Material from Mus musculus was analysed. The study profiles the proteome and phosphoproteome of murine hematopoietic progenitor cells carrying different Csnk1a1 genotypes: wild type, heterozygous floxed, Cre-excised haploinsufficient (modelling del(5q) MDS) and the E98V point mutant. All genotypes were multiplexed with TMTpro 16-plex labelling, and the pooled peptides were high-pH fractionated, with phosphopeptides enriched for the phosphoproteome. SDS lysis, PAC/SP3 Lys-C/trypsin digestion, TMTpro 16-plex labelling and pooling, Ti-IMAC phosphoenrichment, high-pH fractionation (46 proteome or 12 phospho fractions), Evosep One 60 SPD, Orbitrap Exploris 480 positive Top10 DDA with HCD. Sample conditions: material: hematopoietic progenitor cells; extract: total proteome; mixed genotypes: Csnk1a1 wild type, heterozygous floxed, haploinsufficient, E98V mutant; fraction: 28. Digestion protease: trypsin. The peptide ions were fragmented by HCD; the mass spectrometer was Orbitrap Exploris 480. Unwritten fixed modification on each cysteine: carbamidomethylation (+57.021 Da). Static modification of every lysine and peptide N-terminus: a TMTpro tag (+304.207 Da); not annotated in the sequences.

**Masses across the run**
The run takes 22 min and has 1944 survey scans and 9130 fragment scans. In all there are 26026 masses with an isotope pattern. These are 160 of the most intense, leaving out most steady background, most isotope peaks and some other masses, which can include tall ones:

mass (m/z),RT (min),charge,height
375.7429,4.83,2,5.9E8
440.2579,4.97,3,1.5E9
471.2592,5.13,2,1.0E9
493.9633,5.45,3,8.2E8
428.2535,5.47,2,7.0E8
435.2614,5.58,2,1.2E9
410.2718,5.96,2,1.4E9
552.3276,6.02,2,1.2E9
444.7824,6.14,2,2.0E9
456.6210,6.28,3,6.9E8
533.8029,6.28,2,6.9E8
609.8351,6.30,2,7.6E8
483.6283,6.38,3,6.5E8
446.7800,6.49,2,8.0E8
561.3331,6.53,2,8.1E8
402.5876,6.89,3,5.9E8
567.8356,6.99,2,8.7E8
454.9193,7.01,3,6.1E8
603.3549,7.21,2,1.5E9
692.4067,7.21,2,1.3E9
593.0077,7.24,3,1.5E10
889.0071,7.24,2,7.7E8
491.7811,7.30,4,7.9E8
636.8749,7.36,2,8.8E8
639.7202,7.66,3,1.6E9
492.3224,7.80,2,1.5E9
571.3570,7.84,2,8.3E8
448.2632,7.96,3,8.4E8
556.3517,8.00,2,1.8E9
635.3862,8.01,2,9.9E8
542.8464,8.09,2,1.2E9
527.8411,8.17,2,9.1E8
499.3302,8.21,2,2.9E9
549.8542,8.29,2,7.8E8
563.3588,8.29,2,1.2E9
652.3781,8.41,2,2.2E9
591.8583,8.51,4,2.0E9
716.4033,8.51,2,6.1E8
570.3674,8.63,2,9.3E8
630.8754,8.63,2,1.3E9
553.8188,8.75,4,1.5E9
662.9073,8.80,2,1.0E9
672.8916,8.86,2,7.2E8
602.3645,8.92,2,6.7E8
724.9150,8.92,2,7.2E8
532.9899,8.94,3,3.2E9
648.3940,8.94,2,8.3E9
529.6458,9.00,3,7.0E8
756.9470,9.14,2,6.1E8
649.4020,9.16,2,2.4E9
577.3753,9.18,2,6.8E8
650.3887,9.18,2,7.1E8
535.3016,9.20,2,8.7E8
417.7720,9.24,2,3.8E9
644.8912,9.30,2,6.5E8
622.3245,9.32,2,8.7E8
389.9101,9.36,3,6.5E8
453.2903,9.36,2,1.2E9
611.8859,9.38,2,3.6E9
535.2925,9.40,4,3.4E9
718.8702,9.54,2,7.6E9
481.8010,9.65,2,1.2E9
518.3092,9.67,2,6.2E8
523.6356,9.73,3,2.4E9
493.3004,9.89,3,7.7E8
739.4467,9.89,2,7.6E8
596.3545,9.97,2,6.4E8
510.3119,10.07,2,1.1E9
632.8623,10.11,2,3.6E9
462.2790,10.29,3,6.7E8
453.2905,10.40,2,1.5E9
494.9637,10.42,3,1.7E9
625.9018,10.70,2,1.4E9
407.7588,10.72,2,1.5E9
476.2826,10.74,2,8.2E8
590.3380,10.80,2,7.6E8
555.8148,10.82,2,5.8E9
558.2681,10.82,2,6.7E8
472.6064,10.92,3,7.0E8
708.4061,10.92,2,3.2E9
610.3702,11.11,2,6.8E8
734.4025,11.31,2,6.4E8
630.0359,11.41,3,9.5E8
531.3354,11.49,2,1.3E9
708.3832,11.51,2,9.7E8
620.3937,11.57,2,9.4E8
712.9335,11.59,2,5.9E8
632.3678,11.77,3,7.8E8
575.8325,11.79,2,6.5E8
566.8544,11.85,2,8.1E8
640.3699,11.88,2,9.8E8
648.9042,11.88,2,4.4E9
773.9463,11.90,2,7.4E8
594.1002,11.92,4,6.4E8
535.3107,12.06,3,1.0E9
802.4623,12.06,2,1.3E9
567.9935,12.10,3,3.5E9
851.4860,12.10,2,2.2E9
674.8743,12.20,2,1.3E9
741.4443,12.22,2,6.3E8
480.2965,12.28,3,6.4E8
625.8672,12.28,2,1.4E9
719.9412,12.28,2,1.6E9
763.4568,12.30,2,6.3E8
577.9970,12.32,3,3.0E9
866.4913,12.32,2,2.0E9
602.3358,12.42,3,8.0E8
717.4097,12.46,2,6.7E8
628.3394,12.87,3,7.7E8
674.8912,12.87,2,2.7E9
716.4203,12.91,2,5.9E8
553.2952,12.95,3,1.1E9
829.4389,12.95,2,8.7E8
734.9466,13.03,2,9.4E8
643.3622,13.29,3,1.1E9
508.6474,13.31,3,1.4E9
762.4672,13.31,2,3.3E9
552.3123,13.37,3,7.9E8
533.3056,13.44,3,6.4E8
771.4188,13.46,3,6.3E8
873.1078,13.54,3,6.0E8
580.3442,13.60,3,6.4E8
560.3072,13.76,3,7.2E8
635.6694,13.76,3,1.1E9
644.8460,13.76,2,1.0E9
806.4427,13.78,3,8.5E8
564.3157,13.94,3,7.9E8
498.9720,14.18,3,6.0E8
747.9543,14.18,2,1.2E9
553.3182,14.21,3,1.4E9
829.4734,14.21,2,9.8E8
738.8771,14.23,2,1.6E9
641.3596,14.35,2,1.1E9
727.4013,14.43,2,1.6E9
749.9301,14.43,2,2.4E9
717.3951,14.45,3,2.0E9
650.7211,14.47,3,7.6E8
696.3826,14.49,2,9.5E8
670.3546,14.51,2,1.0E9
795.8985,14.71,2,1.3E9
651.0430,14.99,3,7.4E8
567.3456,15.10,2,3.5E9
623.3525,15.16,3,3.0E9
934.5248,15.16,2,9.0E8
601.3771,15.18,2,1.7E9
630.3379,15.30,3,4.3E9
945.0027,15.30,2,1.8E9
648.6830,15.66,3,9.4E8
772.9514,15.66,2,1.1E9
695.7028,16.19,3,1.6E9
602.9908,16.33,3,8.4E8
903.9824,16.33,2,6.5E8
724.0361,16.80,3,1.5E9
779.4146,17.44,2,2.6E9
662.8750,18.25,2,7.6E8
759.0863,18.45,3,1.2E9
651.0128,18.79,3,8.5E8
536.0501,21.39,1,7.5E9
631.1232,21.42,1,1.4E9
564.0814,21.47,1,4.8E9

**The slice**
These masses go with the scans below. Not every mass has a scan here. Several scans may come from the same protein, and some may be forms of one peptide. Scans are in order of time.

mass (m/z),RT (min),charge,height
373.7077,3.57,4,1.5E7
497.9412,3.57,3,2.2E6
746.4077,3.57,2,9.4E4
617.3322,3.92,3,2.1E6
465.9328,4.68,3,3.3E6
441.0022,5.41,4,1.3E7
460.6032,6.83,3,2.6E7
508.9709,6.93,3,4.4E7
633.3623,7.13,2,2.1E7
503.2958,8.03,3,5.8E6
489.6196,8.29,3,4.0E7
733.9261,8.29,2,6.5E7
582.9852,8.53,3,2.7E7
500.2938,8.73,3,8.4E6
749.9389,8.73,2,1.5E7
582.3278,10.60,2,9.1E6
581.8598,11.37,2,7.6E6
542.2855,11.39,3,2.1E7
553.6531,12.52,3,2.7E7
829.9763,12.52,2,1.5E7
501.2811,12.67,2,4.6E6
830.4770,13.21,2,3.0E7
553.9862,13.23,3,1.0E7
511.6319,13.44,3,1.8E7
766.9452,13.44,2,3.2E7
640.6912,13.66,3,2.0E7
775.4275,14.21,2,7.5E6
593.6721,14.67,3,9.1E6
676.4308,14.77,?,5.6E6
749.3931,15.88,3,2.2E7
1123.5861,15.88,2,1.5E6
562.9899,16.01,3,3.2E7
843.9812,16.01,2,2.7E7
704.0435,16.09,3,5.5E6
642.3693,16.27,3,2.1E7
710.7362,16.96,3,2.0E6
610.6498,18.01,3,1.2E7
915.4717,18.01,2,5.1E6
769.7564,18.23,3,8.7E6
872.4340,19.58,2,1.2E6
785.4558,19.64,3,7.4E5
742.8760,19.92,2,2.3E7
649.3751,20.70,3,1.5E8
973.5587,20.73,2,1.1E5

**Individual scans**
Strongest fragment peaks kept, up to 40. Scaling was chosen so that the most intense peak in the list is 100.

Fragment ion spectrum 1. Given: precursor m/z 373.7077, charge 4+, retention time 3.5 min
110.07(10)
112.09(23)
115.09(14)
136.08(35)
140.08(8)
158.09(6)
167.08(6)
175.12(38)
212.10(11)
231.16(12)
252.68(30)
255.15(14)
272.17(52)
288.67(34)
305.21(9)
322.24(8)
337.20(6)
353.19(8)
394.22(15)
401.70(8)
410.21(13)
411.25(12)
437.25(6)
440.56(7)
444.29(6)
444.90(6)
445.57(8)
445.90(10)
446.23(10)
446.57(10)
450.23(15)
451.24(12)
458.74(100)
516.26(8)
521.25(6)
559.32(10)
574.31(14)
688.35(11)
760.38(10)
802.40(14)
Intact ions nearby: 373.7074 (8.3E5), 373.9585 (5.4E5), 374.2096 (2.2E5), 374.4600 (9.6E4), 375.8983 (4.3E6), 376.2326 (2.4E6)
Ion assignments: 175.12: y(1) +R | 272.17: y(2) +P | 353.19: y(5)++ +NYR | 410.21: y(6)++ +N | 458.74: y(7)++ +P | 516.26: y(8)++ +D | 231.16: b(1)++ +R | 288.67: b(2)++ +D | 337.20: b(3)++ +P | 394.22: b(4)++ +N | 451.24: b(5)++ +N | 158.09: y(1)-NH3 | 255.15: y(2)-NH3 | 411.25: y(3)-NH3 | 574.31: y(4)-NH3 | 688.35: y(5)-NH3 | 802.40: y(6)-NH3 | 401.70: y(6)-NH3++ | 450.23: y(7)-NH3++ | 559.32: b(2)-NH3 | 212.10: internal-PN | 112.09: immonium R-NH3 | 136.08: immonium Y | 305.21: whole tag
Matches:
* RDPNNYRPR (prob. 99%)
Source protein: ATP-binding cassette sub-family E member 1 (Abce1, P61222)

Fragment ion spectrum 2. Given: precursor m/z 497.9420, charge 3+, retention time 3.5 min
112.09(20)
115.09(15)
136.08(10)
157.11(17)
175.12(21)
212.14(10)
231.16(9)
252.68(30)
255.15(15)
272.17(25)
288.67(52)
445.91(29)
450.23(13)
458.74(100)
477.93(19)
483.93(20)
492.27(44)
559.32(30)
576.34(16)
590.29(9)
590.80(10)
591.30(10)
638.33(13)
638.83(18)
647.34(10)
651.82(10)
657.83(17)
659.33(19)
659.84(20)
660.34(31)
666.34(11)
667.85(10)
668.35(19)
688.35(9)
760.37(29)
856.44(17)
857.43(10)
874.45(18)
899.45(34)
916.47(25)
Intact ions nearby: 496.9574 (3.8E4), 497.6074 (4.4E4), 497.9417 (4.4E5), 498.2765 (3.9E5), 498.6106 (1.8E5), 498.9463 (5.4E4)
The same neutral mass as scan 1, at another charge and at about the same time. Shared peaks include that scan's b(1)++, b(2)++, y(1), y(2) and y(7)++.
Ion assignments: 175.12: y(1) +R | 272.17: y(2) +P | 916.47: y(7) | 458.74: y(7)++ | 231.16: b(1)++ +R | 576.34: b(2) +D | 288.67: b(2)++ | 157.11: y(1)-H2O | 255.15: y(2)-NH3 | 688.35: y(5)-NH3 | 899.45: y(7)-NH3 | 450.23: y(7)-NH3++ | 559.32: b(2)-NH3 | 492.27: precursor-NH3+++ | 112.09: immonium R-NH3 | 136.08: immonium Y
Matches:
* RDPNNYRPR (prob. 95%)
Source protein: ATP-binding cassette sub-family E member 1 (Abce1, P61222)

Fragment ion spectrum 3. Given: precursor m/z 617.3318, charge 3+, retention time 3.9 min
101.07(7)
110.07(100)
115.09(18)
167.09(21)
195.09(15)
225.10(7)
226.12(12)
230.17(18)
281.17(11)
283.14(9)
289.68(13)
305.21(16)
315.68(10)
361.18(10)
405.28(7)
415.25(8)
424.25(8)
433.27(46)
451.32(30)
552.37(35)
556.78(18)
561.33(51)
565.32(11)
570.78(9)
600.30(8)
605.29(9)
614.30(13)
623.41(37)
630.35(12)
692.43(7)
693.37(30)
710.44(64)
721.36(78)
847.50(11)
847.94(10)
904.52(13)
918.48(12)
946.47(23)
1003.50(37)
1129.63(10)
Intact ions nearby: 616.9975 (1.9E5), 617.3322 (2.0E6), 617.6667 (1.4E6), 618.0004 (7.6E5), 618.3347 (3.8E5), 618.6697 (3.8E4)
Ion assignments: 451.32: y(1) +K | 552.37: y(2) +T | 623.41: y(3) +A | 710.44: y(4) +S | 847.50: y(5) +H | 424.25: y(5)++ | 904.52: y(6) +G | 1129.63: y(8) +PQ | 565.32: y(8)++ | 433.27: b(1) +Q | 561.33: b(2) +Q | 721.36: b(3) +C | 946.47: b(5) +PQ | 1003.50: b(6) +G | 570.78: b(7)++ +H | 614.30: b(8)++ +S | 692.43: y(4)-H2O | 415.25: y(5)-H2O++ | 605.29: b(8)-H2O++ | 405.28: a(1) | 693.37: a(3) | 918.48: a(5) | 167.09: internal-GH-CO | 195.09: internal-GH | 225.10: internal-HS | 226.12: internal-PQ | 283.14: internal-PQG | 101.07: immonium Q | 110.07: immonium H | 305.21: whole tag
Matches:
* QQCPQGHSATK (prob. 99%)
Source protein: Nucleolar and spindle-associated protein 1 (Nusap1, Q9ERH4)

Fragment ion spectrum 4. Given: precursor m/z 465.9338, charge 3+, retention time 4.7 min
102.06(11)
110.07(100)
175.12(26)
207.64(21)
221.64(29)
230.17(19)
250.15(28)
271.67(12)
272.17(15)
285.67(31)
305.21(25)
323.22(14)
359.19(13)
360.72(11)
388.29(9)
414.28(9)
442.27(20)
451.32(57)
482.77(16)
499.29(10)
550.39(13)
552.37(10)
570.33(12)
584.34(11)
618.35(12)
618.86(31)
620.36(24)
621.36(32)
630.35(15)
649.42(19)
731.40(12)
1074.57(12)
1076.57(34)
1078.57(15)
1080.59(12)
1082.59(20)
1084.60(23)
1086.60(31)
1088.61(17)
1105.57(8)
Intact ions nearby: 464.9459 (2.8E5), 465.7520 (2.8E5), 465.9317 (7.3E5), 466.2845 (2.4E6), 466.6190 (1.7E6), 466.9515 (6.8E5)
Ion assignments: 451.32: y(1) +K | 550.39: y(2) +V | 442.27: b(1) +H | 221.64: b(1)++ | 499.29: b(2) +G | 250.15: b(2)++ | 570.33: b(3) +A | 285.67: b(3)++ | 359.19: b(4)++ +M(ox) | 414.28: a(1) | 102.06: immonium E | 110.07: immonium H | 305.21: whole tag
Matches:
* HGAM(ox)EVK (prob. 99%)
Source protein: DNA-directed RNA polymerase I subunit RPA34 (Polr1g, Q76KJ5)

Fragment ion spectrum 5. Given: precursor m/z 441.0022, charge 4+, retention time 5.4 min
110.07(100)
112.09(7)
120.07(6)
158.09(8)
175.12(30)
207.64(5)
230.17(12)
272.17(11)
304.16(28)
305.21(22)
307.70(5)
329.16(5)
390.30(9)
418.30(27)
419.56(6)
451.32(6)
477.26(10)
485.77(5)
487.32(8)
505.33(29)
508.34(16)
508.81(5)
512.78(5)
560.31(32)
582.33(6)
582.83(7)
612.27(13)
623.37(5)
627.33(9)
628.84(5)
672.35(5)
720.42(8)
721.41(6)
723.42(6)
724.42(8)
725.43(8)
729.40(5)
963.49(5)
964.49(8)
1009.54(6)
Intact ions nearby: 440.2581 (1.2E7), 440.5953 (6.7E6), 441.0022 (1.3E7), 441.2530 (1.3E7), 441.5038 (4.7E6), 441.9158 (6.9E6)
Ion assignments: 451.32: y(1) +K | 508.34: y(2) +G | 623.37: y(3) +D | 720.42: y(4) +P | 560.31: y(8)++ | 628.84: y(9)++ +H | 419.56: y(9)+++ | 672.35: y(10)++ +S | 418.30: b(1) +L | 505.33: b(2) +S | 485.77: b(6)++ | 627.33: b(9)++ +APD | 487.32: b(2)-H2O | 477.26: b(6)-NH3++ | 512.78: b(7)-NH3++ | 390.30: a(1) | 329.16: internal-GDR | 110.07: immonium H | 112.09: immonium R-NH3 | 305.21: whole tag
Matches:
* LSHGDRAPDGK (prob. 99%)
Source protein: PHD finger protein 3 (Phf3, B2RQG2)

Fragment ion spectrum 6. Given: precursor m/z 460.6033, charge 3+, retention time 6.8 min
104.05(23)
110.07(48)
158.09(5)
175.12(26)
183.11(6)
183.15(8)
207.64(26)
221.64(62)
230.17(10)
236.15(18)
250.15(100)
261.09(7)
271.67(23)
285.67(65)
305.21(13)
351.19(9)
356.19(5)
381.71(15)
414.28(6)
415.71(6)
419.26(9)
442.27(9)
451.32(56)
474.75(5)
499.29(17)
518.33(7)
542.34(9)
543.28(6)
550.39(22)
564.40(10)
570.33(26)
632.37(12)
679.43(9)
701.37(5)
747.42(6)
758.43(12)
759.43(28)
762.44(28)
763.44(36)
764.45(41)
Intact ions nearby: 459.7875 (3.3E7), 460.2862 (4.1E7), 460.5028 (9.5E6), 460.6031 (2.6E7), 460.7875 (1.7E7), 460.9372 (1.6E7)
Relative to scan 4, this peptide measures about 15.99 Da lighter. Shared peaks include that scan's b(1), b(1)++, b(2), b(2)++, b(3), b(3)++, y(1) and y(2). Shifted by that mass, divided by the ion's charge: scan 4's b(4)++ to 351.19.
Ion assignments: 451.32: y(1) +K | 550.39: y(2) +V | 679.43: y(3) +E | 442.27: b(1) +H | 221.64: b(1)++ | 499.29: b(2) +G | 250.15: b(2)++ | 570.33: b(3) +A | 285.67: b(3)++ | 701.37: b(4) +M | 351.19: b(4)++ | 415.71: b(5)++ +E | 414.28: a(1) | 542.34: a(3) | 261.09: internal-ME | 104.05: immonium M | 110.07: immonium H | 305.21: whole tag
Matches:
* HGAMEVK (prob. 98%)
Source protein: DNA-directed RNA polymerase I subunit RPA34 (Polr1g, Q76KJ5)

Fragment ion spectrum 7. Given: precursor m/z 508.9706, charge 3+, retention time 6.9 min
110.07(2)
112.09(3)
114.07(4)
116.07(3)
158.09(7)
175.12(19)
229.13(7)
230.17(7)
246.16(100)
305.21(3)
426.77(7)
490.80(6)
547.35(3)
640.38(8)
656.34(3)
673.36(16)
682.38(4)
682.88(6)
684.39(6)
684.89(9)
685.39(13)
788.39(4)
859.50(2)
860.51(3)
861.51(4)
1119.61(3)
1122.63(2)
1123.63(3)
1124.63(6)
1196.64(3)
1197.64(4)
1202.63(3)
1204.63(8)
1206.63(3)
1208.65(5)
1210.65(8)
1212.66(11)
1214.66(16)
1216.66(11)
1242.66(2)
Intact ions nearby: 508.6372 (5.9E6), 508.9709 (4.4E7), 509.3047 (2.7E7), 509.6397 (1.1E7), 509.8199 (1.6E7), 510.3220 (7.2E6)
Ion assignments: 175.12: y(1) +R | 246.16: y(2) +A | 673.36: y(6) | 788.39: y(7) +D | 426.77: b(2)++ +KD | 490.80: b(3)++ +Q | 547.35: b(4)++ +L | 640.38: b(6)++ +AD | 158.09: y(1)-NH3 | 229.13: y(2)-NH3 | 656.34: y(6)-NH3 | 112.09: immonium R-NH3 | 305.21: whole tag
Matches:
* KDQLADAR (prob. 99%)
Source protein: DNA topoisomerase 1 (Top1, Q04750)

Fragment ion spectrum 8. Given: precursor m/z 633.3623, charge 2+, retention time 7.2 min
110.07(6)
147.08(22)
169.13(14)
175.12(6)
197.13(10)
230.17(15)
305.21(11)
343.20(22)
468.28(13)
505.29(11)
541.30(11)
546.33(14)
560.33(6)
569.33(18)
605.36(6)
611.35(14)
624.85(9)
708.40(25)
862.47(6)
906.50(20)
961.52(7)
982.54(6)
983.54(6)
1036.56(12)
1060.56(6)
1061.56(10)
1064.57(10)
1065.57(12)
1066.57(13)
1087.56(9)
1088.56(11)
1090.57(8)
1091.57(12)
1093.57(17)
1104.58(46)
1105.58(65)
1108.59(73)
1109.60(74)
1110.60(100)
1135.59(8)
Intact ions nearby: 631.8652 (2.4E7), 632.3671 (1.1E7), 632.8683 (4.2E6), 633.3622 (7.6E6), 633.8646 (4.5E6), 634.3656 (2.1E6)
Ion assignments: 147.08: y(1) +Q | 343.20: y(3) +PV | 541.30: y(5) +PT | 468.28: b(1) +Y | 560.33: b(7)++ | 708.40: b(3)-NH3 | 906.50: b(5)-NH3 | 624.85: precursor-NH3++ | 305.21: whole tag
Matches:
* YTRPTPVQ (prob. 98%)
Source protein: ATP-dependent RNA helicase DDX3Y (Ddx3y, Q62095) (or a close relative)

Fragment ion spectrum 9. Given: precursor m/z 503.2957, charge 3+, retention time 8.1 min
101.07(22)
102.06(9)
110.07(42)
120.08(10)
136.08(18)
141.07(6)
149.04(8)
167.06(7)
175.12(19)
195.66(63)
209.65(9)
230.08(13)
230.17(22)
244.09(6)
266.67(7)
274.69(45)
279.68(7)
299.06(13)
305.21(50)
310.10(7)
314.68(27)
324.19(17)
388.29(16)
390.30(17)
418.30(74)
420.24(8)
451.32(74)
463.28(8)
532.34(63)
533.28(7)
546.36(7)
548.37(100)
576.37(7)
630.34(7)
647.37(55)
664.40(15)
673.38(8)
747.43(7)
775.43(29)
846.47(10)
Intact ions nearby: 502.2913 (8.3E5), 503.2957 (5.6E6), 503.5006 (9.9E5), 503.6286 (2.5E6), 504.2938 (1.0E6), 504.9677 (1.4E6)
Ion assignments: 451.32: y(1) +K | 548.37: y(2) +P | 274.69: y(2)++ | 418.30: b(1) +I | 532.34: b(2) +N | 647.37: b(3) +D | 775.43: b(4) +Q | 846.47: b(5) +A | 630.34: b(3)-NH3 | 390.30: a(1) | 747.43: a(4) | 230.08: internal-ND | 244.09: internal-DQ | 101.07: immonium Q | 305.21: whole tag
Matches:
* INDQANPK (prob. 99%)
Source protein: PHD finger protein 3 (Phf3, B2RQG2)

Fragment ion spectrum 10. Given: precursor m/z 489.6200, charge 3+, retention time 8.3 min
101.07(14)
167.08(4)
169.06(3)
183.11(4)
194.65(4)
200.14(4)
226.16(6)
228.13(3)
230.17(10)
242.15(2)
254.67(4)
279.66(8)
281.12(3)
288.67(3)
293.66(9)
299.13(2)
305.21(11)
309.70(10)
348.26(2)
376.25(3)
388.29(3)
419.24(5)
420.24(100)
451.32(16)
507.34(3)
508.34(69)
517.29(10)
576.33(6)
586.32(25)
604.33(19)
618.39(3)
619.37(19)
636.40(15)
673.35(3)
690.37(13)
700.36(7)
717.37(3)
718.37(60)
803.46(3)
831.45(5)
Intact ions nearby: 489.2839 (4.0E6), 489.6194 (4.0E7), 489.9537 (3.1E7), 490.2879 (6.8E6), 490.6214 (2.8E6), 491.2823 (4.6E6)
Ion assignments: 451.32: y(1) +K | 226.16: y(1)++ | 508.34: y(2) +G | 254.67: y(2)++ | 636.40: y(3) +Q | 420.24: b(1) +D | 517.29: b(2) +P | 604.33: b(3) +S | 718.37: b(4) +N | 831.45: b(5) +L | 618.39: y(3)-H2O | 619.37: y(3)-NH3 | 586.32: b(3)-H2O | 700.36: b(4)-H2O | 576.33: a(3) | 690.37: a(4) | 803.46: a(5) | 200.14: internal-NL-CO | 228.13: internal-NL | 242.15: internal-LQ | 281.12: internal-PSN-H2O | 299.13: internal-PSN | 101.07: immonium Q | 305.21: whole tag
Matches:
* DPSNLQGK (prob. 99%)
Source protein: Spectrin alpha chain, non-erythrocytic 1 (Sptan1, P16546)

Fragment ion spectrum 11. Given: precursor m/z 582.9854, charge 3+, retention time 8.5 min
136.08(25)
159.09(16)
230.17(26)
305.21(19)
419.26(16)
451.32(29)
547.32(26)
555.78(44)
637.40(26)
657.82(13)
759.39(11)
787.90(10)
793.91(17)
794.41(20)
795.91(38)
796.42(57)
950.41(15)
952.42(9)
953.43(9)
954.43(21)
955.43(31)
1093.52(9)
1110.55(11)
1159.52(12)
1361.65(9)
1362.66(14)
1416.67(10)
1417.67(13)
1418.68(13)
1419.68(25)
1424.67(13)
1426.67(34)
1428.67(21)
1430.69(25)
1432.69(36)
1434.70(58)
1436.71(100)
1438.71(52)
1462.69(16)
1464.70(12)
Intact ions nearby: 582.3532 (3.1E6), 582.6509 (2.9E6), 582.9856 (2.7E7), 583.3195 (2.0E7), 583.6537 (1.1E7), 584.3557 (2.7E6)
Ion assignments: 451.32: y(1) +K | 637.40: y(2) +W | 419.26: b(1) +N | 547.32: b(2) +Q | 1110.55: b(6) | 555.78: b(6)++ | 1093.52: b(6)-NH3 | 136.08: immonium Y | 159.09: immonium W | 305.21: whole tag
Matches:
* NQYREDWK (prob. 95%)
Source protein: DNA topoisomerase 1 (Top1, Q04750)

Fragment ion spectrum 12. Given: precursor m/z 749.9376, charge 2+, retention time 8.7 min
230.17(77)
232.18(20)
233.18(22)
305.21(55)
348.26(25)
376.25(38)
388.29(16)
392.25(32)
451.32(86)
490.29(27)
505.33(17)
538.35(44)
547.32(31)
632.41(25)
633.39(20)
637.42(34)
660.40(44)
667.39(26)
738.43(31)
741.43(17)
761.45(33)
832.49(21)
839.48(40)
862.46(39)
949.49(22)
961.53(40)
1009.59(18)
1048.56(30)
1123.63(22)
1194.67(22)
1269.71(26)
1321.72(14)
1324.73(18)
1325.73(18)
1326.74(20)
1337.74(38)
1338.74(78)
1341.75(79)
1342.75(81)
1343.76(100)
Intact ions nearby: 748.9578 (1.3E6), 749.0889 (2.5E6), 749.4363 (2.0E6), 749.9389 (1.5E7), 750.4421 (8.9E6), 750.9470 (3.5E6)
Ion assignments: 451.32: y(1) +K | 538.35: y(2) +S | 667.39: y(3) +E | 738.43: y(4) +A | 839.48: y(5) +T | 1009.59: y(7) +GL | 1123.63: y(8) +N | 376.25: b(1) +A | 490.29: b(2) +N | 547.32: b(3) +G | 660.40: b(4) +L | 761.45: b(5) +T | 832.49: b(6) +A | 961.53: b(7) +E | 1048.56: b(8) +S | 348.26: a(1) | 632.41: a(4) | 741.43: precursor-NH3++ | 305.21: whole tag
Matches:
* ANGLTAESK (prob. 99%)
Source protein: SUN domain-containing protein 2 (Sun2, Q8BJS4)

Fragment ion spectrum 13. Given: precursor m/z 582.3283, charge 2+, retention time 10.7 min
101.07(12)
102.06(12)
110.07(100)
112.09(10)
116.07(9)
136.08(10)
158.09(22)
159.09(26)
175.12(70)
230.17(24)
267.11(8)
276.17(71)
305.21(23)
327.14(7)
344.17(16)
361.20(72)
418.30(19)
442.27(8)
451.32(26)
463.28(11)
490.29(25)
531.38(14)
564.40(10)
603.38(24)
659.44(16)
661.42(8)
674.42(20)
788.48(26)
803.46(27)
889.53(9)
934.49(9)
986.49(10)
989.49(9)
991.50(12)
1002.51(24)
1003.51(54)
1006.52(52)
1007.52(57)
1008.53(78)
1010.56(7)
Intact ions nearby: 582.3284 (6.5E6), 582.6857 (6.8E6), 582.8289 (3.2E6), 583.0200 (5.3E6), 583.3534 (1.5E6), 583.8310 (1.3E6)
Ion assignments: 175.12: y(1) +R | 361.20: y(2) +W | 490.29: b(2) +GQ | 603.38: b(3) +L | 674.42: b(4) +A | 803.46: b(5) +E | 158.09: y(1)-NH3 | 344.17: y(2)-NH3 | 101.07: immonium Q | 102.06: immonium E | 112.09: immonium R-NH3 | 159.09: immonium W | 305.21: whole tag
Matches:
* GQLAEWR (prob. 98%)
Source protein: Immunity-related GTPase family Q protein (Irgq, Q8VIM9)

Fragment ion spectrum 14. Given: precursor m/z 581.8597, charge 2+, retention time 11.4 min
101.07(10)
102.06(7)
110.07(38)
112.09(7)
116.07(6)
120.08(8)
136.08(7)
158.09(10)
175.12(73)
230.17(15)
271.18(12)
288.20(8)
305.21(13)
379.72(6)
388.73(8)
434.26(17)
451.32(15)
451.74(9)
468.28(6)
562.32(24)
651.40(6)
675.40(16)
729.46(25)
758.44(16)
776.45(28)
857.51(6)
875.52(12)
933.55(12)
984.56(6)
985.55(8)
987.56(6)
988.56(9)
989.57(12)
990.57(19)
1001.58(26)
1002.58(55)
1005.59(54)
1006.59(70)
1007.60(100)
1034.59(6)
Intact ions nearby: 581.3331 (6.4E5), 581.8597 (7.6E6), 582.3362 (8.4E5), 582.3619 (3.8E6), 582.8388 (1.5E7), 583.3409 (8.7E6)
Ion assignments: 175.12: y(1) +R | 288.20: y(2) +L | 729.46: y(6) | 434.26: b(1) +E | 562.32: b(2) +Q | 675.40: b(3) +L | 776.45: b(4) +T | 875.52: b(5) +V | 158.09: y(1)-NH3 | 271.18: y(2)-NH3 | 758.44: b(4)-H2O | 857.51: b(5)-H2O | 101.07: immonium Q | 102.06: immonium E | 112.09: immonium R-NH3 | 305.21: whole tag
Matches:
* EQLTVLR (prob. 99%)
Source protein: Ninein (Nin, Q61043)

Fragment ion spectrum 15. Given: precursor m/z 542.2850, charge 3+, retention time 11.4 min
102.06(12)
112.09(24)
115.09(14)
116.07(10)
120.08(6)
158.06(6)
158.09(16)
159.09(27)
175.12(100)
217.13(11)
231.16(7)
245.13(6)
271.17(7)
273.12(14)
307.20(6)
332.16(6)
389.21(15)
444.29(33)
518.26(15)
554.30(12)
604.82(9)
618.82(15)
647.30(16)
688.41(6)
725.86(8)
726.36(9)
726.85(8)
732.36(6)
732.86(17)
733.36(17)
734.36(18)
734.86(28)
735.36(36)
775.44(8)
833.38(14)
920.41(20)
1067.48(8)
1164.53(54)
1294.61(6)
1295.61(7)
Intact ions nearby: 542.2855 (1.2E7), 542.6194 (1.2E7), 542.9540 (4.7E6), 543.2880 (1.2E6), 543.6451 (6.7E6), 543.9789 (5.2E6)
Ion assignments: 175.12: y(1) +R | 389.21: y(3) +VD | 518.26: y(4) +E | 647.30: y(5) +E | 833.38: y(6) +W | 920.41: y(7) +S | 1067.48: y(8) +F | 1164.53: y(9) +P | 231.16: b(1)++ +R | 554.30: b(6)++ | 618.82: b(7)++ +E | 725.86: b(9)++ +VD | 158.09: y(1)-NH3 | 273.12: y(2)-NH3 | 271.17: b(2)-NH3++ | 688.41: b(3)-NH3 | 775.44: b(4)-NH3 | 217.13: internal-PF-CO | 245.13: internal-PF | 332.16: internal-PFS | 102.06: immonium E | 112.09: immonium R-NH3 | 120.08: immonium F | 159.09: immonium W | 726.36: b(9)++ iso1
Matches:
* RPFSWEEVDR (prob. 99%)
Source protein: Bromodomain-containing protein 1 (Brd1, G5E8P1)

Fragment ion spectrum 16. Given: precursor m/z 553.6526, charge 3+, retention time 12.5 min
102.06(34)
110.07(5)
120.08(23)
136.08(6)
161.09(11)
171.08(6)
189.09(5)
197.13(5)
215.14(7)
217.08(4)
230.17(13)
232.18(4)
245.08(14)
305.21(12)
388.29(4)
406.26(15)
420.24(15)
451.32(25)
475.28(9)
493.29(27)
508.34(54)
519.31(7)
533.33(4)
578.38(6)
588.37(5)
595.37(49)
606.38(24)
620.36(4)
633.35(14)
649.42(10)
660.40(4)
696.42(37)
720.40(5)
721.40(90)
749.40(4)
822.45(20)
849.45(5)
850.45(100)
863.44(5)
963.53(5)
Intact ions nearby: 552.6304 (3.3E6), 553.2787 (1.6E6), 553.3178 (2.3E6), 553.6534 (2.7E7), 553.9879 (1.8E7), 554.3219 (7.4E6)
Ion assignments: 451.32: y(1) +K | 508.34: y(2) +G | 595.37: y(3) +S | 696.42: y(4) +T | 406.26: b(1) +T | 493.29: b(2) +S | 606.38: b(3) +L | 721.40: b(4) +D | 850.45: b(5) +E | 963.53: b(6) +I | 475.28: b(2)-H2O | 588.37: b(3)-H2O | 578.38: a(3) | 822.45: a(5) | 161.09: internal-TS-CO | 171.08: internal-TS-H2O | 189.09: internal-TS | 197.13: internal-IT-H2O | 215.14: internal-IT | 217.08: internal-DE-CO | 245.08: internal-DE | 102.06: immonium E | 305.21: whole tag
Matches:
* TSLDEITSGK (prob. 99%)
Source protein: Centrosomal protein of 55 kDa (Cep55, Q8BT07)

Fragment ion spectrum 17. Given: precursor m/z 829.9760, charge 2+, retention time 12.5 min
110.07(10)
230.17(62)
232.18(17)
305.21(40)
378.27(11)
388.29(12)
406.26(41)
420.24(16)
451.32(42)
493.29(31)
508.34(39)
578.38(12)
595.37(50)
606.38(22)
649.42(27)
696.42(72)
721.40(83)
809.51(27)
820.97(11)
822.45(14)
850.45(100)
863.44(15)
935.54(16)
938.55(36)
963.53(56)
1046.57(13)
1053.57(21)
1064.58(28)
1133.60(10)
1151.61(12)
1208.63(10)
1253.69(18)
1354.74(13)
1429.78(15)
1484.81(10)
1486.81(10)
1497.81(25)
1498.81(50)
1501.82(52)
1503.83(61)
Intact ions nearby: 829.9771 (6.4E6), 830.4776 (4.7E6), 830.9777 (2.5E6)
Same neutral mass as scan 16, at another charge and at about the same time. The peaks in common include scan 16's b(3), b(4), b(5), b(6), y(1), y(2), y(3) and y(4).
Ion assignments: 451.32: y(1) +K | 508.34: y(2) +G | 595.37: y(3) +S | 696.42: y(4) +T | 809.51: y(5) +I | 938.55: y(6) +E | 1053.57: y(7) +D | 1253.69: y(9) +SL | 406.26: b(1) +T | 493.29: b(2) +S | 606.38: b(3) +L | 721.40: b(4) +D | 850.45: b(5) +E | 963.53: b(6) +I | 1064.58: b(7) +T | 1151.61: b(8) +S | 1208.63: b(9) +G | 1046.57: b(7)-H2O | 1133.60: b(8)-H2O | 378.27: a(1) | 578.38: a(3) | 822.45: a(5) | 935.54: a(6) | 820.97: precursor-H2O++ | 305.21: whole tag
Matches:
* TSLDEITSGK (prob. 99%)
Source protein: Centrosomal protein of 55 kDa (Cep55, Q8BT07)

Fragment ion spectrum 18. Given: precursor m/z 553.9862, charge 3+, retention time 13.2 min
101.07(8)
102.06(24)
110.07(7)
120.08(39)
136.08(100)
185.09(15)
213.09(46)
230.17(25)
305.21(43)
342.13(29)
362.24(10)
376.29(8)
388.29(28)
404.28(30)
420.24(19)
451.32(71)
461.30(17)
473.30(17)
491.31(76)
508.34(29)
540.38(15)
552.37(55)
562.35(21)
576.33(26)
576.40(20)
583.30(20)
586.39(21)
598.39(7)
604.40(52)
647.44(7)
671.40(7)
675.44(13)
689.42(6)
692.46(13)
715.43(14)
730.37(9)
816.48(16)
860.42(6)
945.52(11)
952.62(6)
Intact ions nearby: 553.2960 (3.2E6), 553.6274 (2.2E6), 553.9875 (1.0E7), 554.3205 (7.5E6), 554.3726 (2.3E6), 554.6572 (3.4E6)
Ion assignments: 451.32: y(1) +K | 552.37: y(2) +T | 715.43: y(3) +Y | 404.28: b(1) +V | 491.31: b(2) +S | 604.40: b(3) +I | 816.48: b(5) +PD | 945.52: b(6) +E | 473.30: b(2)-H2O | 586.39: b(3)-H2O | 376.29: a(1) | 576.40: a(3) | 185.09: internal-PD-CO | 213.09: internal-PD | 342.13: internal-PDE | 102.06: immonium E | 136.08: immonium Y | 305.21: whole tag
Matches:
* VSIPDEYTK (prob. 99%)
Source protein: DNA helicase B (Helb, Q6NVF4)

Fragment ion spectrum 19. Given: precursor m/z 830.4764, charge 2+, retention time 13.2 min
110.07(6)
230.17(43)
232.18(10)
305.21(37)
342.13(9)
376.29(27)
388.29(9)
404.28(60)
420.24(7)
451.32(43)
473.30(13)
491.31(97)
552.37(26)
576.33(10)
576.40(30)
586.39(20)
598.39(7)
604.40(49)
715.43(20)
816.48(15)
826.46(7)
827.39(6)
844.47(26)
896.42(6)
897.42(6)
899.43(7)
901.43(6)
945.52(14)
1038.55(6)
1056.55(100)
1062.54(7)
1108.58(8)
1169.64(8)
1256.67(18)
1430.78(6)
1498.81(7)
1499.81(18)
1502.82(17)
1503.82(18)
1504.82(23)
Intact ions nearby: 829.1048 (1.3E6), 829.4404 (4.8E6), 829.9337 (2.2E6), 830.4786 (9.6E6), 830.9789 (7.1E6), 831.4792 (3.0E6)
Same neutral mass as scan 18, in a different charge state and at about the same time. The peaks in common include that scan's b(1), b(2), b(3), b(5), b(6), y(1), y(2) and y(3).
Ion assignments: 451.32: y(1) +K | 552.37: y(2) +T | 715.43: y(3) +Y | 844.47: y(4) +E | 1056.55: y(6) +PD | 1169.64: y(7) +I | 1256.67: y(8) +S | 404.28: b(1) +V | 491.31: b(2) +S | 604.40: b(3) +I | 816.48: b(5) +PD | 945.52: b(6) +E | 1108.58: b(7) +Y | 826.46: y(4)-H2O | 1038.55: y(6)-H2O | 473.30: b(2)-H2O | 586.39: b(3)-H2O | 376.29: a(1) | 576.40: a(3) | 342.13: internal-PDE | 305.21: whole tag
Matches:
* VSIPDEYTK (prob. 99%)
Source protein: DNA helicase B (Helb, Q6NVF4)

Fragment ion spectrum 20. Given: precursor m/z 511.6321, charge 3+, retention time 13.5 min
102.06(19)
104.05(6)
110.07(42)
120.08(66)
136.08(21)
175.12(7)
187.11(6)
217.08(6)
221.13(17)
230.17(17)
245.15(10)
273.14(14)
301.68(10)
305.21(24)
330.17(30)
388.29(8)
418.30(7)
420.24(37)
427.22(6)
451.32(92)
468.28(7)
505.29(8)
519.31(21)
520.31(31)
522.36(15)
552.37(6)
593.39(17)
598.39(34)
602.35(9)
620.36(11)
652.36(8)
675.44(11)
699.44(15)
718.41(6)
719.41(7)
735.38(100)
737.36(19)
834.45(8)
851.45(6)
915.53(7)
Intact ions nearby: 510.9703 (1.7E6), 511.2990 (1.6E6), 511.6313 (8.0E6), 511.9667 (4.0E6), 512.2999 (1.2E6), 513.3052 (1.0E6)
Ion assignments: 451.32: y(1) +K | 598.39: y(2) +F | 699.44: y(3) +T | 420.24: b(1) +D | 519.31: b(2) +V | 620.36: b(3) +T | 735.38: b(4) +D | 834.45: b(5) +V | 602.35: b(3)-H2O | 217.08: internal-TD | 120.08: immonium F | 305.21: whole tag
Matches:
* DVTDVTFK (prob. 98%)
Source protein: DNA helicase B (Helb, Q6NVF4)

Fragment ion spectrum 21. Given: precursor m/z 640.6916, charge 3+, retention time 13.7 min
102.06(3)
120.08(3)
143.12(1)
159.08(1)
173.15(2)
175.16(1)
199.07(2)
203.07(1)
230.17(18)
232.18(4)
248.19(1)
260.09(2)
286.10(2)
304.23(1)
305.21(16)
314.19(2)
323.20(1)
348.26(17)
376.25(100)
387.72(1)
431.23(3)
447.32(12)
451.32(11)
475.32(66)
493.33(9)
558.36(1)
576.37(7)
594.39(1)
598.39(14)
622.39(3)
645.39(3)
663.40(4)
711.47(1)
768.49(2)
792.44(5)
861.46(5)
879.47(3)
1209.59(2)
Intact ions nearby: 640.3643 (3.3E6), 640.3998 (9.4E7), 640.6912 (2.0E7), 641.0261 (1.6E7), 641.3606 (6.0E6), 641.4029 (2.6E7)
Ion assignments: 451.32: y(1) +K | 598.39: y(2) +F | 711.47: y(3) +L | 768.49: y(4) +G | 376.25: b(1) +A | 475.32: b(2) +V | 576.37: b(3) +T | 663.40: b(4) +S | 792.44: b(5) +E | 879.47: b(6) +S | 1209.59: b(10) | 558.36: b(3)-H2O | 645.39: b(4)-H2O | 861.46: b(6)-H2O | 348.26: a(1) | 447.32: a(2) | 159.08: internal-SA | 203.07: internal-SD | 260.09: internal-SDG | 102.06: immonium E | 120.08: immonium F | 305.21: whole tag
Matches:
* AVTSESASDGLFK (prob. 99%)
Source protein: Zinc finger protein 280C (Znf280c, Q6P3Y5)

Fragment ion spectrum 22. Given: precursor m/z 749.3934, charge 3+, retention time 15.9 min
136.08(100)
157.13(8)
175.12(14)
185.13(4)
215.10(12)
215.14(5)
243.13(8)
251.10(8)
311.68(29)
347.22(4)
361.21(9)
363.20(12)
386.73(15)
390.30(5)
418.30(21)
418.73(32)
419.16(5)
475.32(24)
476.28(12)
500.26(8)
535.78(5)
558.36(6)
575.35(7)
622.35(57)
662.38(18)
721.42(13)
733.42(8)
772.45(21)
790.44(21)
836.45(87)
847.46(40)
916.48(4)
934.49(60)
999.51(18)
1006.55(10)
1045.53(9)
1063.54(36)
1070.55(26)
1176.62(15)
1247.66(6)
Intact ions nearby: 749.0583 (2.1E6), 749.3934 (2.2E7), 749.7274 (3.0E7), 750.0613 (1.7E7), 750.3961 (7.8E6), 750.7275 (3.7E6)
Ion assignments: 175.12: y(1) +R | 363.20: y(3) +ST | 476.28: y(4) +I | 575.35: y(5) +V | 662.38: y(6) +S | 733.42: y(7) +A | 790.44: y(8) +G | 847.46: y(9) +G | 934.49: y(10) +S | 1063.54: y(11) +E | 1176.62: y(12) +L | 1247.66: y(13) +A | 418.30: b(1) +I | 475.32: b(2) +G | 622.35: b(3) +M(ox) | 721.42: b(4) +V | 836.45: b(5) +D | 999.51: b(6) +Y | 1070.55: b(7) +A | 916.48: y(10)-H2O | 1045.53: y(11)-H2O | 558.36: b(3)-CH4SO | 772.45: b(5)-CH4SO | 1006.55: b(7)-CH4SO | 390.30: a(1) | 157.13: internal-AL-CO | 185.13: internal-AL | 215.10: internal-VD | 215.14: internal-LE-CO | 243.13: internal-LE | 419.16: internal-GM(ox)VD | 136.08: immonium Y
Matches:
* IGM(ox)VDYALESGGASVISTR (prob. 99%)
Source protein: SUN domain-containing protein 2 (Sun2, Q8BJS4)

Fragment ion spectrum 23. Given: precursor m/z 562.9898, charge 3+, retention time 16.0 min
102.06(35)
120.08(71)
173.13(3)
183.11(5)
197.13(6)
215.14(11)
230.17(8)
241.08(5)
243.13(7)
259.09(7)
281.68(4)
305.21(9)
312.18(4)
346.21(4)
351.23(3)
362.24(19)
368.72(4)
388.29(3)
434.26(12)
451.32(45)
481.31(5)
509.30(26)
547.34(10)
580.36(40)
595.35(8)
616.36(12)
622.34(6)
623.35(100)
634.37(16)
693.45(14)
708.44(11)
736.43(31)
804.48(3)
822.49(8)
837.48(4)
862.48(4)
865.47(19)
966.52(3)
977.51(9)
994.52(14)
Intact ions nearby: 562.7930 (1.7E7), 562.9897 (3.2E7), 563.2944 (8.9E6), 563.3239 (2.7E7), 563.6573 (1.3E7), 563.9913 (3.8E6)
Ion assignments: 451.32: y(1) +K | 580.36: y(2) +E | 693.45: y(3) +L | 822.49: y(4) +E | 362.24: b(1) +G | 509.30: b(2) +F | 623.35: b(3) +N | 736.43: b(4) +L | 865.47: b(5) +E | 994.52: b(6) +E | 281.68: y(2)-H2O++ | 804.48: y(4)-H2O | 481.31: a(2) | 595.35: a(3) | 708.44: a(4) | 837.48: a(5) | 966.52: a(6) | 215.14: internal-LE-CO | 241.08: internal-EE-H2O | 243.13: internal-LE | 259.09: internal-EE | 102.06: immonium E | 120.08: immonium F | 305.21: whole tag
Matches:
* GFNLEELEK (prob. 99%)
Source protein: Guanine nucleotide-binding protein-like 3 (Gnl3, Q8CI11)

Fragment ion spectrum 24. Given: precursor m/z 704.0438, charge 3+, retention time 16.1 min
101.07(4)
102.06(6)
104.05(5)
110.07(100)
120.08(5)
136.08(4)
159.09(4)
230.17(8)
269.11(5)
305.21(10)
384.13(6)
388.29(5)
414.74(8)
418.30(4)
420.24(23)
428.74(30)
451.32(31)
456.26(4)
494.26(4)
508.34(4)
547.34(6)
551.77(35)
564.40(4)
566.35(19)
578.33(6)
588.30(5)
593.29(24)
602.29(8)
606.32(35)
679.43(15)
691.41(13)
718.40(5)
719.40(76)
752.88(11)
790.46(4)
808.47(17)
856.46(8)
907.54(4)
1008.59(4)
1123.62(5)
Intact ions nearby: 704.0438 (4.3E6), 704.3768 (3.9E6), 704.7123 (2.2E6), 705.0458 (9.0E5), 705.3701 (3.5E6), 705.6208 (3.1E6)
Ion assignments: 451.32: y(1) +K | 566.35: y(2) +D | 679.43: y(3) +L | 808.47: y(4) +E | 907.54: y(5) +V | 1008.59: y(6) +T | 1123.62: y(7) +D | 420.24: b(1) +D | 606.32: b(2) +W | 719.40: b(3) +L | 856.46: b(4) +H | 428.74: b(4)++ | 494.26: b(5)++ +M | 551.77: b(6)++ +D | 602.29: b(7)++ +T | 790.46: y(4)-H2O | 593.29: b(7)-H2O++ | 578.33: a(2) | 691.41: a(3) | 269.11: internal-HM | 384.13: internal-HMD | 102.06: immonium E | 104.05: immonium M | 110.07: immonium H | 159.09: immonium W | 305.21: whole tag
Matches:
* DWLHMDTVELDK (prob. 99%)
Source protein: RNA polymerase II-associated protein 1 (Rpap1, Q80TE0)

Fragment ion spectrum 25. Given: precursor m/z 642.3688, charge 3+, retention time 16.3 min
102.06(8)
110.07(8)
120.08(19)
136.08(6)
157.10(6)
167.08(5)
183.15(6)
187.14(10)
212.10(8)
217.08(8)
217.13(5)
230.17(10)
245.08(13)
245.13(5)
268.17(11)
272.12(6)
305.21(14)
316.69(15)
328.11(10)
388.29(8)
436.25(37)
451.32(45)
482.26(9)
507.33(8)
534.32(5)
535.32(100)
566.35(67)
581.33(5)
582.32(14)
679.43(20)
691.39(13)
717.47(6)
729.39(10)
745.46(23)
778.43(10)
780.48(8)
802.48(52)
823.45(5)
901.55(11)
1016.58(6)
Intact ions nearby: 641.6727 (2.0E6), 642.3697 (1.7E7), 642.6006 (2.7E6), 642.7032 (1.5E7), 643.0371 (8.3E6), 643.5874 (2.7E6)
Ion assignments: 451.32: y(1) +K | 566.35: y(2) +D | 679.43: y(3) +I | 780.48: y(4) +T | 436.25: b(1) +M | 535.32: b(2) +V | 745.46: b(4) +PL | 802.48: b(5) +G | 901.55: b(6) +V | 1016.58: b(7) +D | 507.33: a(2) | 717.47: a(4) | 157.10: internal-GV | 217.08: internal-DE-CO | 245.08: internal-DE | 268.17: internal-PLG | 272.12: internal-GVD | 482.26: internal-PLGVD | 102.06: immonium E | 305.21: whole tag
Matches:
* MVPLGVDETIDK (prob. 99%)
Source protein: Bromodomain-containing protein 1 (Brd1, G5E8P1)

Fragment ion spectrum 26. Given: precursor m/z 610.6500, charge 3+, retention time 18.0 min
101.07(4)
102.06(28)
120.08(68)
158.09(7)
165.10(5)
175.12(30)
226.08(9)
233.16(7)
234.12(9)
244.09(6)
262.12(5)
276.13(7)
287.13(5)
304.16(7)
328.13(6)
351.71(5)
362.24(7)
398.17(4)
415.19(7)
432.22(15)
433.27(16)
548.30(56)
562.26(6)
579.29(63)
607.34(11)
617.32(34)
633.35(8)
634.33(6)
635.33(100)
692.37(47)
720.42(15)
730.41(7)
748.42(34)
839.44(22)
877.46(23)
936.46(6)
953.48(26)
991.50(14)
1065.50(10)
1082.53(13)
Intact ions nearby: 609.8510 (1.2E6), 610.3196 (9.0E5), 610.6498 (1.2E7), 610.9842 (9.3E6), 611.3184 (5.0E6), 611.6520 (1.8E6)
Ion assignments: 175.12: y(1) +R | 304.16: y(2) +E | 432.22: y(3) +Q | 579.29: y(4) +F | 692.37: y(5) +L | 839.44: y(6) +F | 953.48: y(7) +N | 1082.53: y(8) +E | 362.24: b(1) +G | 433.27: b(2) +A | 548.30: b(3) +D | 635.33: b(4) +S | 748.42: b(5) +L | 877.46: b(6) +E | 991.50: b(7) +N | 158.09: y(1)-NH3 | 287.13: y(2)-NH3 | 415.19: y(3)-NH3 | 562.26: y(4)-NH3 | 936.46: y(7)-NH3 | 1065.50: y(8)-NH3 | 617.32: b(4)-H2O | 730.41: b(5)-H2O | 607.34: a(4) | 720.42: a(5) | 226.08: internal-EN-H2O | 234.12: internal-NF-CO | 244.09: internal-EN | 262.12: internal-NF | 276.13: internal-FQ | 101.07: immonium Q | 102.06: immonium E | 120.08: immonium F
Matches:
* GADSLENFLFQER (prob. 99%)
Source protein: ATP-dependent RNA helicase DDX3Y (Ddx3y, Q62095)

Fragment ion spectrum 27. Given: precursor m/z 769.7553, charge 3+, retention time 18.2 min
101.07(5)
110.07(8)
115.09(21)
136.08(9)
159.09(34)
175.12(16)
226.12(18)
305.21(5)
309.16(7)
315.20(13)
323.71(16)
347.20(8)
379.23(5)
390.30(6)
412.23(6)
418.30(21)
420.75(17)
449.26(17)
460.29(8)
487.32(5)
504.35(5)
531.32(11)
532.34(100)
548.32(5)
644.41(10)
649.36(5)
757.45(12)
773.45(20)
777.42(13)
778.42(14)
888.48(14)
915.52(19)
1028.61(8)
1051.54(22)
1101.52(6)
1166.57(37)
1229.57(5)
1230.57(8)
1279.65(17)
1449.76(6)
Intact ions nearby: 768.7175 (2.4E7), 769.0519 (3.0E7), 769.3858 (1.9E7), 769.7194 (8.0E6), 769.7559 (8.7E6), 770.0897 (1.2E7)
Ion assignments: 175.12: y(1) +R | 347.20: y(3) +TA | 460.29: y(4) +L | 531.32: y(5) +A | 644.41: y(6) +L | 773.45: y(7) +Q(deam) | 888.48: y(8) +D | 1051.54: y(9) +Y | 1166.57: y(10) +D | 1279.65: y(11) +I | 1449.76: y(13) +GL | 418.30: b(1) +L | 532.34: b(2) +N | 757.45: b(4) +PQ | 915.52: b(6) +TG | 1028.61: b(7) +L | 390.30: a(1) | 504.35: a(2) | 226.12: internal-PQ | 101.07: immonium Q | 136.08: immonium Y | 305.21: whole tag
Matches:
* LNPQTGLIDYDQ(deam)LALTAR (prob. 99%)
Source protein: Serine hydroxymethyltransferase, mitochondrial (Shmt2, Q9CZN7)

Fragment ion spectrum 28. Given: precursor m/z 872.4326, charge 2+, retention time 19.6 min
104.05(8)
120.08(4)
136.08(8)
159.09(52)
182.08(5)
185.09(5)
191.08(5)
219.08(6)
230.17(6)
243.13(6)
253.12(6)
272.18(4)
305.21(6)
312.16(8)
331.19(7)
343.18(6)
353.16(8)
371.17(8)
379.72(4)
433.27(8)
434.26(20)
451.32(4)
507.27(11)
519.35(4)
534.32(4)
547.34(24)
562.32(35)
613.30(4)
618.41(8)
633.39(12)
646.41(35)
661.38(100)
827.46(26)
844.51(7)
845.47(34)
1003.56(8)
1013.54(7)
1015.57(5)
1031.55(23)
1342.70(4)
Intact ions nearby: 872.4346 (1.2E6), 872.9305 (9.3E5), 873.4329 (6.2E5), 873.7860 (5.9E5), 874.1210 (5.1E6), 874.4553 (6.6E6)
Ion assignments: 182.08: y(1) +Y | 253.12: y(2) +A | 433.27: b(1) +Q | 562.32: b(2) +E | 661.38: b(3) +V | 845.47: b(5) +PS | 1031.55: b(6) +W | 827.46: b(5)-H2O | 1013.54: b(6)-H2O | 1342.70: b(9)-H2O | 534.32: a(2) | 633.39: a(3) | 1003.56: a(6) | 185.09: internal-PS | 191.08: internal-SM-CO | 219.08: internal-SM | 243.13: internal-LE | 353.16: internal-PSW-H2O | 371.17: internal-PSW | 613.30: internal-PSWLE | 104.05: immonium M | 136.08: immonium Y | 159.09: immonium W | 305.21: whole tag
Matches:
* QEVPSWLESMAY (prob. 99%)
Source protein: ATP-dependent RNA helicase DDX3Y (Ddx3y, Q62095)

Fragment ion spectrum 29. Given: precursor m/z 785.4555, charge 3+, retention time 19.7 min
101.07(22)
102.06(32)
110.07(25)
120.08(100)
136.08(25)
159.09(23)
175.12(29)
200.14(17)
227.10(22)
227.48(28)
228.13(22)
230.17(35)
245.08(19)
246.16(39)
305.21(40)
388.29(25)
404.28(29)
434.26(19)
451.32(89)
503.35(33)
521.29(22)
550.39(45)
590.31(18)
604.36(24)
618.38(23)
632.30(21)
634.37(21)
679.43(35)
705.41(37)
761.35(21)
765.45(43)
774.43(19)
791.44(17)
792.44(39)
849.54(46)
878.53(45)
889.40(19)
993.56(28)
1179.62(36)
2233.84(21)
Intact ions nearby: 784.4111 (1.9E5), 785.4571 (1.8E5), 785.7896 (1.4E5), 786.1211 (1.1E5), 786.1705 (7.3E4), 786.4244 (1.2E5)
Ion assignments: 451.32: y(1) +K | 550.39: y(2) +V | 679.43: y(3) +E | 849.54: y(5) +GL | 404.28: b(1) +V | 503.35: b(2) +V | 618.38: b(3) +D | 765.45: b(4) +F | 878.53: b(5) +I | 993.56: b(6) +D | 1179.62: b(8) +EG | 200.14: internal-NI-CO | 228.13: internal-NI | 245.08: internal-DE | 102.06: immonium E | 120.08: immonium F | 305.21: whole tag
Matches:
* VVDFIDEGVNIGLEVK (prob. 99%)
Source protein: Serine hydroxymethyltransferase, mitochondrial (Shmt2, Q9CZN7)

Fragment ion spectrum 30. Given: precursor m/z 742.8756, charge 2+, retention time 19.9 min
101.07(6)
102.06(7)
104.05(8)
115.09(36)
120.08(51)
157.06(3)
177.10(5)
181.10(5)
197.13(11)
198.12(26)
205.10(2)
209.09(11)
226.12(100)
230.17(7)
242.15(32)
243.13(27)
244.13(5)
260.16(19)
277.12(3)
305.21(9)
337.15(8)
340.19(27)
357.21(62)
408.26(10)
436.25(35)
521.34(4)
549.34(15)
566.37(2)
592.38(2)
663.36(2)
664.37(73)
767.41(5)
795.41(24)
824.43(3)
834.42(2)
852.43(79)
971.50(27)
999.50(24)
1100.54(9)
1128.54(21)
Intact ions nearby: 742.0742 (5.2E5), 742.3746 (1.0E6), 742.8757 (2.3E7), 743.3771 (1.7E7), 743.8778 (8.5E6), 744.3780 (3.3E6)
Ion assignments: 260.16: y(2) +QI | 357.21: y(3) +P | 436.25: b(1) +M | 549.34: b(2) +L | 664.37: b(3) +D | 795.41: b(4) +M | 852.43: b(5) +G | 999.50: b(6) +F | 1128.54: b(7) +E | 242.15: y(2)-H2O | 243.13: y(2)-NH3 | 340.19: y(3)-NH3 | 834.42: b(5)-H2O | 408.26: a(1) | 521.34: a(2) | 767.41: a(4) | 824.43: a(5) | 971.50: a(6) | 1100.54: a(7) | 177.10: internal-GF-CO | 198.12: internal-PQ-CO | 205.10: internal-GF | 226.12: internal-PQ | 277.12: internal-FE | 101.07: immonium Q | 102.06: immonium E | 104.05: immonium M | 120.08: immonium F | 305.21: whole tag
Matches:
* MLDMGFEPQI (prob. 99%)
Source protein: ATP-dependent RNA helicase DDX3Y (Ddx3y, Q62095) (or a close relative)

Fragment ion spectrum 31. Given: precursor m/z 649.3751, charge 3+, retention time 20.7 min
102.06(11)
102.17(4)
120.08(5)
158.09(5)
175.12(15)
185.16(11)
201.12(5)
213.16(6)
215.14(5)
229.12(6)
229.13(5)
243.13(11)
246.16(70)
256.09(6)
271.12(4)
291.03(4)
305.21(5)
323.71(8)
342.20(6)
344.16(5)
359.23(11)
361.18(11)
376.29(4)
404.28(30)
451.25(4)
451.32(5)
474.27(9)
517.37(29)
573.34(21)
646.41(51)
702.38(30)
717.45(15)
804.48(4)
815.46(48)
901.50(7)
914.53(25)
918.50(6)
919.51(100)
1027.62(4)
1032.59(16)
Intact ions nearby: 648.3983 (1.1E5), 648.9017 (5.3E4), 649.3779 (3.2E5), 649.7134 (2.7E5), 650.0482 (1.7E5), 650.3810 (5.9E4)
Ion assignments: 175.12: y(1) +R | 246.16: y(2) +A | 361.18: y(3) +D | 474.27: y(4) +L | 573.34: y(5) +V | 702.38: y(6) +E | 815.46: y(7) +L | 914.53: y(8) +V | 1027.62: y(9) +I | 404.28: b(1) +V | 517.37: b(2) +I | 646.41: b(3) +E | 717.45: b(4) +A | 804.48: b(5) +S | 919.51: b(6) +D | 1032.59: b(7) +I | 158.09: y(1)-NH3 | 229.13: y(2)-NH3 | 344.16: y(3)-NH3 | 901.50: b(6)-H2O | 376.29: a(1) | 185.16: internal-IV-CO | 201.12: internal-DI-CO | 213.16: internal-IV | 215.14: internal-IE-CO | 229.12: internal-DI | 243.13: internal-IE | 342.20: internal-VLE | 102.06: immonium E | 305.21: whole tag
Matches:
* VIEASDIVLEVLDAR (prob. 99%)
Source protein: Guanine nucleotide-binding protein-like 3 (Gnl3, Q8CI11)

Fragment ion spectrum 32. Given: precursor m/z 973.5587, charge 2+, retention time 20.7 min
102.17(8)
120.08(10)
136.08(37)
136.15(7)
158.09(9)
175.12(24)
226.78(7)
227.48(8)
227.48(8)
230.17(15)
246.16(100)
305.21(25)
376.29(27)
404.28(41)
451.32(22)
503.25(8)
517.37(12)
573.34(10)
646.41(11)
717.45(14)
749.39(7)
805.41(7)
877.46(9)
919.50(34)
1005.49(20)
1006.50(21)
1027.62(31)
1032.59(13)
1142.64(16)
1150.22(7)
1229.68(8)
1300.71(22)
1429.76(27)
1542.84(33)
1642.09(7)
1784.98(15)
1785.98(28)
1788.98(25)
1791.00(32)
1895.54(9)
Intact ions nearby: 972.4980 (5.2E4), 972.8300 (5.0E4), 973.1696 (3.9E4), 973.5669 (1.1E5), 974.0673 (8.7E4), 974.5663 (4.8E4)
Same neutral mass as scan 31, in a different charge state and at about the same time. Shared peaks include scan 31's b(3), b(4), b(6), b(7), y(1), y(2), y(5) and y(9).
Ion assignments: 175.12: y(1) +R | 246.16: y(2) +A | 573.34: y(5) +VLD | 1027.62: y(9) | 1142.64: y(10) +D | 1229.68: y(11) +S | 1300.71: y(12) +A | 1429.76: y(13) +E | 1542.84: y(14) +I | 404.28: b(1) +V | 517.37: b(2) +I | 646.41: b(3) +E | 717.45: b(4) +A | 919.50: b(6) +SD | 1032.59: b(7) +I | 158.09: y(1)-NH3 | 376.29: a(1) | 305.21: whole tag
Matches:
* VIEASDIVLEVLDAR (prob. 99%)
Source protein: Guanine nucleotide-binding protein-like 3 (Gnl3, Q8CI11)

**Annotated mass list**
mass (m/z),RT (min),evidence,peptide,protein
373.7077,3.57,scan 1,RDPNNYRPR,Abce1
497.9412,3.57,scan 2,RDPNNYRPR,Abce1
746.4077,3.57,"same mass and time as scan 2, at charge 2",RDPNNYRPR,Abce1
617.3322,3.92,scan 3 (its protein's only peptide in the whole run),QQCPQGHSATK,Nusap1 (rests on one peptide)
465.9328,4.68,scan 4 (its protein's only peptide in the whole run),HGAM(ox)EVK,Polr1g (rests on one peptide)
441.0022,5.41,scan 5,LSHGDRAPDGK,Phf3
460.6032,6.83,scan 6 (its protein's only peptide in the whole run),HGAMEVK,Polr1g (rests on one peptide)
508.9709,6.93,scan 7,KDQLADAR,Top1
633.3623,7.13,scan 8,YTRPTPVQ,Ddx3y (or a close relative)
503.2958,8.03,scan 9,INDQANPK,Phf3
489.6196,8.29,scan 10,DPSNLQGK,Sptan1
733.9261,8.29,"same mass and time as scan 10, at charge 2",DPSNLQGK,Sptan1
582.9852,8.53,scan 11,NQYREDWK,Top1
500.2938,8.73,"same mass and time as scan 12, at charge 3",ANGLTAESK,Sun2
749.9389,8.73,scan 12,ANGLTAESK,Sun2
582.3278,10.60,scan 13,GQLAEWR,Irgq
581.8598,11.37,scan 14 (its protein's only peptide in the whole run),EQLTVLR,Nin (rests on one peptide)
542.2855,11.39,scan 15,RPFSWEEVDR,Brd1
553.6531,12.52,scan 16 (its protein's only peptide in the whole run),TSLDEITSGK,Cep55 (rests on one peptide)
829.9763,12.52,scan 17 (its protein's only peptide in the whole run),TSLDEITSGK,Cep55 (rests on one peptide)
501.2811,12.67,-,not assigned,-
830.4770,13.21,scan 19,VSIPDEYTK,Helb
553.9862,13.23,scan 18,VSIPDEYTK,Helb
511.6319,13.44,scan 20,DVTDVTFK,Helb
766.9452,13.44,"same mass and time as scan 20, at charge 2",DVTDVTFK,Helb
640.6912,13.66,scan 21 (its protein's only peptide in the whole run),AVTSESASDGLFK,Znf280c (rests on one peptide)
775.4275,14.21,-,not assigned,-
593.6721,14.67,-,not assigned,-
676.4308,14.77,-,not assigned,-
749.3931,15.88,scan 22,IGM(ox)VDYALESGGASVISTR,Sun2
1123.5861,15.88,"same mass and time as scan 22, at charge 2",IGM(ox)VDYALESGGASVISTR,Sun2
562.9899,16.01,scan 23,GFNLEELEK,Gnl3
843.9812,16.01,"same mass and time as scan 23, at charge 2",GFNLEELEK,Gnl3
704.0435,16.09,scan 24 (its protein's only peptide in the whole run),DWLHMDTVELDK,Rpap1 (rests on one peptide)
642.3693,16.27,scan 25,MVPLGVDETIDK,Brd1
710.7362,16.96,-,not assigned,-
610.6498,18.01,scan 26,GADSLENFLFQER,Ddx3y
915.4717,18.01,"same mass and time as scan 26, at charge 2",GADSLENFLFQER,Ddx3y
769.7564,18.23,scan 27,LNPQTGLIDYDQ(deam)LALTAR,Shmt2
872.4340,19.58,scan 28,QEVPSWLESMAY,Ddx3y
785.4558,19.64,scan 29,VVDFIDEGVNIGLEVK,Shmt2
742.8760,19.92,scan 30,MLDMGFEPQI,Ddx3y (or a close relative)
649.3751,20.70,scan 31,VIEASDIVLEVLDAR,Gnl3
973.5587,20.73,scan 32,VIEASDIVLEVLDAR,Gnl3

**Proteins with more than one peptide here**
- Scans 5 and 9: 2 peptides of PHD finger protein 3 (Phf3, B2RQG2). These scans cover residues 1477-1484 and 1960-1970 of its 2025 residues.
- Scans 7 and 11: 2 peptides of DNA topoisomerase 1 (Top1, Q04750). These scans cover residues 461-468 and 657-664 of its 767 residues.
- Scans 8, 26, 28 and 30: 4 peptides of ATP-dependent RNA helicase DDX3Y (Ddx3y, Q62095). These scans cover residues 199-206, 351-360, 452-464 and 564-575 of its 658 residues. 2 of the peptides could also come from a close relative.
- Scans 12 and 22: 2 peptides of SUN domain-containing protein 2 (Sun2, Q8BJS4). These scans cover residues 125-133 and 558-576 of its 731 residues.
- Scans 15 and 25: 2 peptides of Bromodomain-containing protein 1 (Brd1, G5E8P1). These scans cover residues 693-702 and 1006-1017 of its 1058 residues.
- Scans 18, 19 and 20: 2 peptides of DNA helicase B (Helb, Q6NVF4). These scans cover residues 60-68 and 818-825 of its 1074 residues.
- Scans 23, 31 and 32: 2 peptides of Guanine nucleotide-binding protein-like 3 (Gnl3, Q8CI11). These scans cover residues 135-149 and 421-429 of its 538 residues.
- Scans 27 and 29: 2 peptides of Serine hydroxymethyltransferase, mitochondrial (Shmt2, Q9CZN7). These scans cover residues 197-214 and 444-459 of its 504 residues.